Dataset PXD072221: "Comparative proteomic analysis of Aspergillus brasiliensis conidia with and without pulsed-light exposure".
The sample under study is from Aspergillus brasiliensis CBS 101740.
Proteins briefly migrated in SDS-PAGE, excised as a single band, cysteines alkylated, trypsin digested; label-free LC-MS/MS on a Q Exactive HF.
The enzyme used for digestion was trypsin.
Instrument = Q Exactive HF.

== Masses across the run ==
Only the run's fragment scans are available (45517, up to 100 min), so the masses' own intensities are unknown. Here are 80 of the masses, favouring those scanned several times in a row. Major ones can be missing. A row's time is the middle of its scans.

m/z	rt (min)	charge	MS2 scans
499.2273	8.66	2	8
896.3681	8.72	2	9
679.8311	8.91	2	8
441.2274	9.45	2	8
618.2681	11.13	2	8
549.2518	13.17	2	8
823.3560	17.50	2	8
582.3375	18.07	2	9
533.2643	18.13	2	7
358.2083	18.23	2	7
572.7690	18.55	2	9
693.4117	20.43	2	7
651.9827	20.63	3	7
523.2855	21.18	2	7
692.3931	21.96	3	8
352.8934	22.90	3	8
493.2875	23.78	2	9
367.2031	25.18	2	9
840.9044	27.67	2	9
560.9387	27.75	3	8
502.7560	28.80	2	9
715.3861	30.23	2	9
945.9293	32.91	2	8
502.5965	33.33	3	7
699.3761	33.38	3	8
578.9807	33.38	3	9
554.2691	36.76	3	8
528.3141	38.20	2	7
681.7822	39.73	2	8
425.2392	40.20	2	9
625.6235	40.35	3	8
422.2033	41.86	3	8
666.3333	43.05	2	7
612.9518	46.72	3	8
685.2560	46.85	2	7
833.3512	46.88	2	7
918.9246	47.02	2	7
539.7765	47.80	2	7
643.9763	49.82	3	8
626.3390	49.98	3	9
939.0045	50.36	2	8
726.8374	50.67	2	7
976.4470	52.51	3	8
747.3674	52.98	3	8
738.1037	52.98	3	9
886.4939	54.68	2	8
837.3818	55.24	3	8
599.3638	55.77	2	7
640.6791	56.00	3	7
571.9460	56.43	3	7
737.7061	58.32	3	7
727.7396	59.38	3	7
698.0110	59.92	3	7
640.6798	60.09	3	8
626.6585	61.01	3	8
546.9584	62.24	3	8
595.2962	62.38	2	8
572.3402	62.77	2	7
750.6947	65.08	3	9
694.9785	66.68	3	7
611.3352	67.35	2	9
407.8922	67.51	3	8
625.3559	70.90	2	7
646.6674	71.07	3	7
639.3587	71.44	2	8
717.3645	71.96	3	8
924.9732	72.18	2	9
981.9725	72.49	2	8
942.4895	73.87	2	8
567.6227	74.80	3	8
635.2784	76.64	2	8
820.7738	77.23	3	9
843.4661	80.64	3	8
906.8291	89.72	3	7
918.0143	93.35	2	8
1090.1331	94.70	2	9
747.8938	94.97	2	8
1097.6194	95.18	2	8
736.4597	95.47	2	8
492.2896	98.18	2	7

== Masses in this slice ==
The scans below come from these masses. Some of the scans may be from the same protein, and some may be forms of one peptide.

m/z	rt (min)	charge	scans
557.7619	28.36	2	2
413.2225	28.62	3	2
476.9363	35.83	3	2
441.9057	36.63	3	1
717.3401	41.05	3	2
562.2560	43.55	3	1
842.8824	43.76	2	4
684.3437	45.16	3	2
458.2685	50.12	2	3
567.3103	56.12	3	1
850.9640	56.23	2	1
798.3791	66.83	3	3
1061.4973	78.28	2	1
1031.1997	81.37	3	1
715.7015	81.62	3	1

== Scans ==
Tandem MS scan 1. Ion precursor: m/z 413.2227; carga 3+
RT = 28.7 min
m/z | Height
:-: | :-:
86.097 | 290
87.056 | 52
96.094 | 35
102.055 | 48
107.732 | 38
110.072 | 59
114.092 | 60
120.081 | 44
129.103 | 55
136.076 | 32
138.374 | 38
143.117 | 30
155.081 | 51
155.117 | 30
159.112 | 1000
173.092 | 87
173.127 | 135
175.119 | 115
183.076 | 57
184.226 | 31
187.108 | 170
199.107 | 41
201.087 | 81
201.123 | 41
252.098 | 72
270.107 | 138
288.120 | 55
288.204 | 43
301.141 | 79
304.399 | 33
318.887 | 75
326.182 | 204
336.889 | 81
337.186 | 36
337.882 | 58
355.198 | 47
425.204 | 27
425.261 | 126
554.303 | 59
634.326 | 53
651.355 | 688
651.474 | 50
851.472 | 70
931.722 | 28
Ion assignments: y1 +R (175.12), y2 +L (288.20), y3 +H (425.26), y4 +E (554.30), y5 +P (651.36), y5 2+ (326.18), y7 +SI (851.47), b2 +SV (187.11), y5-NH3 (634.33), a2 (159.11), int(EA-CO) (173.09), int(SI-CO) (173.13), int(EA-H2O) (183.08), int(EA) (201.09), int(SI) (201.12), int(EAS-H2O) (270.11), int(EAS) (288.12), immonium L/I (86.10), immonium E (102.06), immonium H (110.07)
Proposed peptide: SVEASIPEHLR (confidence 99%)

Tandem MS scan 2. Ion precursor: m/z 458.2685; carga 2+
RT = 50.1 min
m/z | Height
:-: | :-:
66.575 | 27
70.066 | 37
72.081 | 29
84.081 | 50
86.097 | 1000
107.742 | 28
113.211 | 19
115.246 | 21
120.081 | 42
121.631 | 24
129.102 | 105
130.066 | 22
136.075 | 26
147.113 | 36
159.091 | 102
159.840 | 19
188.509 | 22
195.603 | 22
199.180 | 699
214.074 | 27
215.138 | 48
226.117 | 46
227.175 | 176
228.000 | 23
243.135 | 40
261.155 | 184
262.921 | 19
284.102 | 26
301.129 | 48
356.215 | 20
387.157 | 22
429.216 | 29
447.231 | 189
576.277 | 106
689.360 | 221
Ion assignments: y1 +K (147.11), y2 +N (261.16), y3 +W (447.23), y4 +E (576.28), y5 +I (689.36), b2 +LI (227.18), y1-H2O (129.10), a2 (199.18), int(IE-CO) (215.14), int(IE) (243.14), int(WN) (301.13), int(IIE) (356.22), int(IEW) (429.22), immonium K-NH3 (84.08), immonium L/I (86.10), immonium W (159.09)
Proposed peptide: LIIEWNK (confidence 95%)

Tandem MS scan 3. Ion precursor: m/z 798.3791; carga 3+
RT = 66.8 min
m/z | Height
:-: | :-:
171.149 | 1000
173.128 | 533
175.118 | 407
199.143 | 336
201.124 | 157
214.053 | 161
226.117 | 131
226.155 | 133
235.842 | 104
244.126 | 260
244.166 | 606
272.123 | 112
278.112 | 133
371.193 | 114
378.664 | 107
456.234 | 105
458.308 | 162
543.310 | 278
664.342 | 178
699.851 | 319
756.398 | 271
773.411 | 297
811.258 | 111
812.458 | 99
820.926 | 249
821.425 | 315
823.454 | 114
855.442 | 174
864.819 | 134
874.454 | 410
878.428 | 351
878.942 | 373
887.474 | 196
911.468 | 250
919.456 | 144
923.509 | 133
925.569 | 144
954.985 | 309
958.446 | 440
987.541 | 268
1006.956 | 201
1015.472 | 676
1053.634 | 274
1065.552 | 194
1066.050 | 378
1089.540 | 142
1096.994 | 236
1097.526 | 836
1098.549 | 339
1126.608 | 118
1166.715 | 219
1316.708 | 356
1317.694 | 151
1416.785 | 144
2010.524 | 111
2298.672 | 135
Ion assignments: y1 +R (175.12), y5 (664.34), y13 2+ (699.85), y14 2+ +L (756.40), y15 2+ +E (820.93), y16 2+ +D (878.43), y17 2+ +C[Carbamidomethyl] (958.45), y18 2+ +N (1015.47), y19 2+ +Y (1096.99), b2 +SL (201.12), y18-NH3 2+ (1006.96), a2 (173.13), y15 2+ isotope (821.43)
Proposed peptide: SLYNC[Carbamidomethyl]DELAAYSGTALAFRDR (confidence 90%)
Apparently also in the isolation window: VVGDLAQFM[Oxidation]VSNKLTAEDVIAR/3 at m/z 798.09, with b2 (199.14), b4 (371.19), y4 (458.31), y7 (773.41), y8 (874.45), y9 (987.54), y12 (1316.71)

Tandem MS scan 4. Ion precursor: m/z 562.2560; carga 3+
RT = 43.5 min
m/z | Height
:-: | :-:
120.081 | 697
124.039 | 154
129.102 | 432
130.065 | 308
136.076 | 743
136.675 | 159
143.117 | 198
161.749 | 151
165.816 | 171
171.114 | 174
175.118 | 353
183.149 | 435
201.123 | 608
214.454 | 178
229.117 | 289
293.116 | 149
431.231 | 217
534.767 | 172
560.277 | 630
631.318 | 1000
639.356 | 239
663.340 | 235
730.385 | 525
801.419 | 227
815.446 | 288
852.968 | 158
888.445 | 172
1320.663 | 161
Ion assignments: y1 +R (175.12), y3 +QQ (431.23), y4 +E (560.28), y5 +A (631.32), y6 +V (730.39), y7 +A (801.42), y8 +S (888.45), int(AV-CO) (143.12), int(AV) (171.11), immonium F (120.08), immonium Y (136.08)
Proposed peptide: FNAGDYESAVAEQQR (confidence 99%)

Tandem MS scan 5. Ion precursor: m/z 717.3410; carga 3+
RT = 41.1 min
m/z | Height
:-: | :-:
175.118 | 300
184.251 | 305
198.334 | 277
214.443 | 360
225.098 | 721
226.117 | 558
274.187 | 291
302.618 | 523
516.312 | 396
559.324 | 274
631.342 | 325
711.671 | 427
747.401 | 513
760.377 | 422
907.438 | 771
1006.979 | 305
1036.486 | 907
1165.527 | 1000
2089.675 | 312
Ion assignments: y1 +R (175.12), y2 +V (274.19), y4 +EL (516.31), y5 +D (631.34), y6 +E (760.38), y7 +F (907.44), y8 +E (1036.49), y9 +E (1165.53), y17 2+ (1006.98), b2 +HS (225.10), p-NH3 3+ (711.67)
Proposed peptide: HSINGFSNKEEFEDELVR (confidence 99%)

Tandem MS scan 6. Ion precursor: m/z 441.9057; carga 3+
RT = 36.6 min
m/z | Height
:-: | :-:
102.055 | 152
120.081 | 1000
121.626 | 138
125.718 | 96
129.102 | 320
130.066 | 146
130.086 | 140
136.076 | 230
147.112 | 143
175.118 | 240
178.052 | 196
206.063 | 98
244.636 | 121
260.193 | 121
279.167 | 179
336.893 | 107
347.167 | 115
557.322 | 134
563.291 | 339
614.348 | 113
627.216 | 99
Ion assignments: y1 +K (147.11), y2 +I (260.19), y5 +PAE (557.32), y5 2+ (279.17), y6 +G (614.35), b5 (563.29), y1-H2O (129.10), y1-NH3 (130.09), b4-H2O 2+ (244.64), b6-NH3 2+ (347.17), immonium E (102.06), immonium F (120.08)
Proposed peptide: RTFTGFGPAEIK (confidence 90%)

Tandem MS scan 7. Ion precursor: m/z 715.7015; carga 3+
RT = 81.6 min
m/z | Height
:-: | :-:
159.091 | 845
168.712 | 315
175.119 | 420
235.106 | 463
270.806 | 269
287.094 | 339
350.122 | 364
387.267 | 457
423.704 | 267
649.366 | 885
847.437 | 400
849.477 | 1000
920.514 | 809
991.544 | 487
Ion assignments: y1 +R (175.12), y3 +IV (387.27), y5 +FD (649.37), y7 +SL (849.48), y8 +A (920.51), y9 +A (991.54), immonium W (159.09)
Proposed peptide: LKQQYFWC[Carbamidomethyl]AASLFDIVR (confidence 90%)

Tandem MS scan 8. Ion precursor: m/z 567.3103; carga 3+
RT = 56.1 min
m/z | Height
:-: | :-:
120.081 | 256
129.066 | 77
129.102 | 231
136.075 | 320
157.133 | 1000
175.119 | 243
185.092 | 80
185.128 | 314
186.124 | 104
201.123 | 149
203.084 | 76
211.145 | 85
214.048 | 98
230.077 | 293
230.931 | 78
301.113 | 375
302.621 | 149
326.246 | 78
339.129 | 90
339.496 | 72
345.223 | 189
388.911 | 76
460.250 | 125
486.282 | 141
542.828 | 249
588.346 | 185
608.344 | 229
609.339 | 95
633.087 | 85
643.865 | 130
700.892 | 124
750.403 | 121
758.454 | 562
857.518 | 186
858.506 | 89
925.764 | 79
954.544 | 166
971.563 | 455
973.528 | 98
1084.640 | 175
Ion assignments: y1 +R (175.12), y3 +VA (345.22), y4 +D (460.25), y5 +K (588.35), y7 +GL (758.45), y8 +V (857.52), y9 +N (971.56), y9 2+ (486.28), y10 +L (1084.64), y10 2+ (542.83), y11 2+ +M (608.34), y12 2+ +A (643.87), y13 2+ +N (700.89), b2 +AL (185.13), y9-NH3 (954.54), a2 (157.13), int(AM) (203.08), int(DN) (230.08), int(DNA) (301.11)
Proposed peptide: ALDNAMLNVGLKDVAR (confidence 99%)

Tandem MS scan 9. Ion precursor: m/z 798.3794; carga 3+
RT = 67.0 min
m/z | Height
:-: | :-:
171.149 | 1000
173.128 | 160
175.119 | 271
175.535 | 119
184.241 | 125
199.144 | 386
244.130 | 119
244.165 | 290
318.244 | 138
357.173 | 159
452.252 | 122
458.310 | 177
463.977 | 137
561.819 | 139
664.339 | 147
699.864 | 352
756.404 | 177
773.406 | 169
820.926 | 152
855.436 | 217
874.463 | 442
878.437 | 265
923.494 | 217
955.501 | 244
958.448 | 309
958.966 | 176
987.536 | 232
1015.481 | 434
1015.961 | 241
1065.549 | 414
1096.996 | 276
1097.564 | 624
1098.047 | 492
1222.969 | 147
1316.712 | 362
Same precursor as scan 3 and at about the same time. Shared peaks include that scan's y1, y13 2+, y14 2+, y15 2+, y16 2+, y17 2+, y18 2+ and y19 2+.
Ion assignments: y1 +R (175.12), y12 2+ (664.34), y13 2+ +A (699.86), y14 2+ +L (756.40), y15 2+ +E (820.93), y16 2+ +D (878.44), y17 2+ +C[Carbamidomethyl] (958.45), y18 2+ +N (1015.48), y19 2+ +Y (1097.00), a2 (173.13)
Proposed peptide: SLYNC[Carbamidomethyl]DELAAYSGTALAFRDR (confidence 90%)

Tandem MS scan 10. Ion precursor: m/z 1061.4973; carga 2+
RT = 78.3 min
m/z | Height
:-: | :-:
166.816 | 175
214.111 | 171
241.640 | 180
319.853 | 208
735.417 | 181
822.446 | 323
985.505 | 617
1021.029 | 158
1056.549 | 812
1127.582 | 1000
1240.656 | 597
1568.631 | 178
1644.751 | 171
Ion assignments: y7 (735.42), y8 +S (822.45), y9 +Y (985.51), y10 +A (1056.55), y11 +A (1127.58), y12 +L (1240.66), y15 +C[Carbamidomethyl]DE (1644.75)
Proposed peptide: SLYNC[Carbamidomethyl]DELAAYSGTALAFR (confidence 90%)

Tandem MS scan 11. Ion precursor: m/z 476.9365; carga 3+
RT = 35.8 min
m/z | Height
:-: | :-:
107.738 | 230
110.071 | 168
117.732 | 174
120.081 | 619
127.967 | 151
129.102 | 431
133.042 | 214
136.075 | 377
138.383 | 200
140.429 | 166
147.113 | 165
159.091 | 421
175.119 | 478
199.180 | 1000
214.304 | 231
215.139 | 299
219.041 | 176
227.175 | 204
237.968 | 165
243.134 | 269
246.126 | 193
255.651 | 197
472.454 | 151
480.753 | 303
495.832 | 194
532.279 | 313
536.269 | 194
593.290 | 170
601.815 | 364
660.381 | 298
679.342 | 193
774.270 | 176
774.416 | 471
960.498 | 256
Compared with scan 2, the neutral mass is about 513.27 Da heavier. Shared peaks include scan 2's b2. Shifted by that mass: scan 2's y1 to 660.38 (y5 here), y2 to 774.42 (y6 here), y3 to 960.50 (y7 here).
Ion assignments: y1 +R (175.12), y4 +TQQ (532.28), y5 +K (660.38), y6 +N (774.42), y7 +W (960.50), y7 2+ (480.75), y9 2+ +IE (601.82), b2 +LI (227.18), y8-H2O 2+ (536.27), a2 (199.18), int(IE-CO) (215.14), int(IE) (243.13), immonium W (159.09)
Proposed peptide: LIIEWNKTQQR (confidence 99%)

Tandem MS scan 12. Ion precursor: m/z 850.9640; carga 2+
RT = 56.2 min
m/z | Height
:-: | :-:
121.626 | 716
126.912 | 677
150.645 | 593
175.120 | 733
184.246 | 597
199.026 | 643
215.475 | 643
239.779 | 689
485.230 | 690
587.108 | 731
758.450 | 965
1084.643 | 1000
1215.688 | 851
Ion assignments: y1 +R (175.12), y7 (758.45), y10 +LNV (1084.64), y11 +M (1215.69), b5 (485.23)
Proposed peptide: ALDNAMLNVGLKDVAR as its M+1 isotope (confidence 90%)

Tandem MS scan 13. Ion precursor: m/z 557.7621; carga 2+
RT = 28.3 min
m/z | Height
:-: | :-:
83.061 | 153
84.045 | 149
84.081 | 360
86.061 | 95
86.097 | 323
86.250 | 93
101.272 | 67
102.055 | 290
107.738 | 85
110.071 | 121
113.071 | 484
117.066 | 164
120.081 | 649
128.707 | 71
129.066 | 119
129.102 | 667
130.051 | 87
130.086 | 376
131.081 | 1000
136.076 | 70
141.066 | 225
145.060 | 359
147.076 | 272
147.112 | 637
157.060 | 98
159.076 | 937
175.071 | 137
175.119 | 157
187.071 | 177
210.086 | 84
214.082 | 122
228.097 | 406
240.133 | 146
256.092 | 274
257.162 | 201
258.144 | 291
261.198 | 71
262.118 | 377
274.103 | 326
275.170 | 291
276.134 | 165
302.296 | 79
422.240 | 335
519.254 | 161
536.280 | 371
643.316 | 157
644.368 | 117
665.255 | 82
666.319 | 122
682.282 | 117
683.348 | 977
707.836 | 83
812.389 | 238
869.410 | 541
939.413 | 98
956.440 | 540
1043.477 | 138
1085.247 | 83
Ion assignments: y1 +K (147.11), y2 +Q (275.17), y3 +F (422.24), y4 +N (536.28), y5 +F (683.35), y6 +E (812.39), y7 +G (869.41), y8 +S (956.44), y9 +S (1043.48), b2 +AS (159.08), y1-H2O (129.10), y1-NH3 (130.09), y2-H2O (257.16), y2-NH3 (258.14), y4-NH3 (519.25), y5-NH3 (666.32), y8-NH3 (939.41), b2-H2O (141.07), b3-H2O (228.10), a2 (131.08), int(SG-CO) (117.07), int(SG) (145.06), int(SS-CO) (147.08), int(SS-H2O) (157.06), int(SS) (175.07), int(GE) (187.07), int(SGE-H2O) (256.09), int(FN) (262.12), int(SGE) (274.10), int(FQ) (276.13), immonium E-H2O (84.05), immonium K-NH3 (84.08), immonium E (102.06), immonium F (120.08)
Proposed peptide: ASSGEFNFQK (confidence 99%)

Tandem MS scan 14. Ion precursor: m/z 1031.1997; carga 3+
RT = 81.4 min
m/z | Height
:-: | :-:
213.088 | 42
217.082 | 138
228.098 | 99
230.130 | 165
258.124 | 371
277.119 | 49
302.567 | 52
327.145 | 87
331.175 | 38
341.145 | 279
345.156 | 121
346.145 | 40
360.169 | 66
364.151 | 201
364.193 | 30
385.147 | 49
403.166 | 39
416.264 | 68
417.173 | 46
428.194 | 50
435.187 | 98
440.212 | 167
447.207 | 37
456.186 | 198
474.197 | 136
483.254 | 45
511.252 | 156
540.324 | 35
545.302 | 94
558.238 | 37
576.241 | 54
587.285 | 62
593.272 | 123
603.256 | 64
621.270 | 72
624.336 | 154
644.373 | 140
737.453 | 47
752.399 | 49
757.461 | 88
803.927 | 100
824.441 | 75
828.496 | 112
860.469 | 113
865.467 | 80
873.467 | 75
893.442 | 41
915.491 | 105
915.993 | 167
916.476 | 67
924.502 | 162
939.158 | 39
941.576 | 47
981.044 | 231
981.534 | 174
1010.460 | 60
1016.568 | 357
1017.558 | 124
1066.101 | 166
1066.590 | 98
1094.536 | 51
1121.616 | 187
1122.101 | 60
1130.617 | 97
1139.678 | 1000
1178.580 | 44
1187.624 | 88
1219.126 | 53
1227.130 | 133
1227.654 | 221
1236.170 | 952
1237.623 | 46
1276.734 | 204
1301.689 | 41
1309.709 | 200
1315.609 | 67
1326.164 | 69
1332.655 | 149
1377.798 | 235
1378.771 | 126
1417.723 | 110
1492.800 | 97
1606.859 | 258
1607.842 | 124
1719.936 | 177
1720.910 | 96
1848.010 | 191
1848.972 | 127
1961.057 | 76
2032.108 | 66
Ion assignments: y3 +LQR (416.26), y4 +E (545.30), y5 +V (644.37), y6 +I (757.46), y7 +A (828.50), y8 +L (941.58), y10 +PT (1139.68), y11 +H (1276.73), y12 +T (1377.80), y13 +D (1492.80), y14 +N (1606.86), y14 2+ (803.93), y15 +L (1719.94), y15 2+ (860.47), y16 +Q (1848.01), y16 2+ (924.50), y17 +I (1961.06), y17 2+ (981.04), y18 +A (2032.11), y18 2+ (1016.57), y19 2+ +V (1066.10), y21 2+ +DQ (1187.62), y22 2+ +P (1236.17), y23 2+ +F (1309.71), y25 2+ +SE (1417.72), b2 +AW (258.12), b3 +S (345.16), b4 +E (474.20), b5 +F (621.27), y16-H2O 2+ (915.49), y16-NH3 2+ (915.99), y20-NH3 2+ (1121.62), y22-NH3 2+ (1227.65), b3-H2O (327.15), b4-H2O (456.19), b5-H2O (603.26), a2 (230.13), a5 (593.27), int(PD) (213.09), int(SE) (217.08), int(EF) (277.12), int(PDQ) (341.15), int(SEF) (364.15), int(PDQV) (440.21), int(PDQVA) (511.25), int(PDQVAI) (624.34)
Proposed peptide: AWSEFPDQVAIQLNDTHPTLAIVELQR (confidence 99%)

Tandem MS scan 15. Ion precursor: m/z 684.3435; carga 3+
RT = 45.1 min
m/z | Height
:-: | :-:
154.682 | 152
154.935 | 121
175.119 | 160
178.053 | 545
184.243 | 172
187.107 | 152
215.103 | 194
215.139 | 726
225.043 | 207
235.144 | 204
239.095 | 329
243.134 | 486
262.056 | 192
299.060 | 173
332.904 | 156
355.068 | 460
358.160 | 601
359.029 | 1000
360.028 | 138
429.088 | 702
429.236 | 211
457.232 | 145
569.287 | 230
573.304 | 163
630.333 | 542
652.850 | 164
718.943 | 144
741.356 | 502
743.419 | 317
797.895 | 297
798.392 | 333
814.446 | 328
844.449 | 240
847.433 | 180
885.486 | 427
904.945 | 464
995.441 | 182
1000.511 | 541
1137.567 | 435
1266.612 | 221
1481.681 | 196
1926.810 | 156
Ion assignments: y1 +R (175.12), y6 (573.30), y7 +G (630.33), y8 +L (743.42), y9 +A (814.45), y10 +A (885.49), y11 +D (1000.51), y12 +H (1137.57), y12 2+ (569.29), y13 +E (1266.61), y15 +SQ (1481.68), y15 2+ (741.36), y16 2+ +I (797.90), y17 2+ +V (847.43), y18 2+ +D (904.95), b2 +IE (243.13), b3 +D (358.16), b4 +V (457.23), a2 (215.14), a4 (429.24), int(DV-CO) (187.11), int(DV) (215.10), y16 2+ isotope (798.39)
Proposed peptide: IEDVISQEHDAALGNGGLGR (confidence 99%)

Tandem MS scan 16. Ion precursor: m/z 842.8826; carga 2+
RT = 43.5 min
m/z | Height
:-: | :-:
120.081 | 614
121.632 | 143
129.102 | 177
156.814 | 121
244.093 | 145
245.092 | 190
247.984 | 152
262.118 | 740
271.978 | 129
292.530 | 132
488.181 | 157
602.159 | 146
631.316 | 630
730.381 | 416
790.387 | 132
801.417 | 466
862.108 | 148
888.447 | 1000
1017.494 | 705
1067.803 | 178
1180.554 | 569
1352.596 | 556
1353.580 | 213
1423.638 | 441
The same neutral mass as scan 4, in a different charge state and at about the same time. The peaks in common include that scan's y5, y6, y7 and y8.
Ion assignments: y5 (631.32), y6 +V (730.38), y7 +A (801.42), y8 +S (888.45), y9 +E (1017.49), y10 +Y (1180.55), y12 +GD (1352.60), y13 +A (1423.64), b2 +FN (262.12), b2-NH3 (245.09), b5-NH3 (488.18), int(AGD) (244.09), immonium F (120.08)
Proposed peptide: FNAGDYESAVAEQQR (confidence 99%)

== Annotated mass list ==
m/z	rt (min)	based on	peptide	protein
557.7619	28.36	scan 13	ASSGEFNFQK	Alpha-1,4 glucan phosphorylase (A0A1L9UPZ3)
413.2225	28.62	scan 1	SVEASIPEHLR	Alpha-1,4 glucan phosphorylase (A0A1L9UPZ3)
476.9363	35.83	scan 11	LIIEWNKTQQR	Alpha-1,4 glucan phosphorylase (A0A1L9UPZ3)
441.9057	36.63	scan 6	RTFTGFGPAEIK	Alpha-1,4 glucan phosphorylase (A0A1L9UPZ3)
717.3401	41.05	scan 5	HSINGFSNKEEFEDELVR	Alpha-1,4 glucan phosphorylase (A0A1L9UPZ3)
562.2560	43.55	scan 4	FNAGDYESAVAEQQR	Alpha-1,4 glucan phosphorylase (A0A1L9UPZ3)
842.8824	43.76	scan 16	FNAGDYESAVAEQQR	Alpha-1,4 glucan phosphorylase (A0A1L9UPZ3)
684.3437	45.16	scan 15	IEDVISQEHDAALGNGGLGR	Alpha-1,4 glucan phosphorylase (A0A1L9UPZ3)
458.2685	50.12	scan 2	LIIEWNK	Alpha-1,4 glucan phosphorylase (A0A1L9UPZ3)
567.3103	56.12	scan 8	ALDNAMLNVGLKDVAR	Alpha-1,4 glucan phosphorylase (A0A1L9UPZ3)
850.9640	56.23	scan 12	ALDNAMLNVGLKDVAR as its M+1 isotope	Alpha-1,4 glucan phosphorylase (A0A1L9UPZ3)
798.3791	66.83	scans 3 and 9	SLYNC[Carbamidomethyl]DELAAYSGTALAFRDR	Alpha-1,4 glucan phosphorylase (A0A1L9UPZ3)
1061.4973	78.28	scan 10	SLYNC[Carbamidomethyl]DELAAYSGTALAFR	Alpha-1,4 glucan phosphorylase (A0A1L9UPZ3)
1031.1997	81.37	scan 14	AWSEFPDQVAIQLNDTHPTLAIVELQR	Alpha-1,4 glucan phosphorylase (A0A1L9UPZ3)
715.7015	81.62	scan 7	LKQQYFWC[Carbamidomethyl]AASLFDIVR	Alpha-1,4 glucan phosphorylase (A0A1L9UPZ3)

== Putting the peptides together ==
- Scans 1, 2, 3, 4, 5, 6, 7, 8, 9, 10, 11, 12, 13, 14, 15 and 16: 13 peptides of Alpha-1,4 glucan phosphorylase (ASPBRDRAFT_671154, A0A1L9UPZ3). These scans cover residues 36-58, 64-81, 90-121, 142-157, 167-186, 300-324, 346-362 and 370-396 of its 881 residues.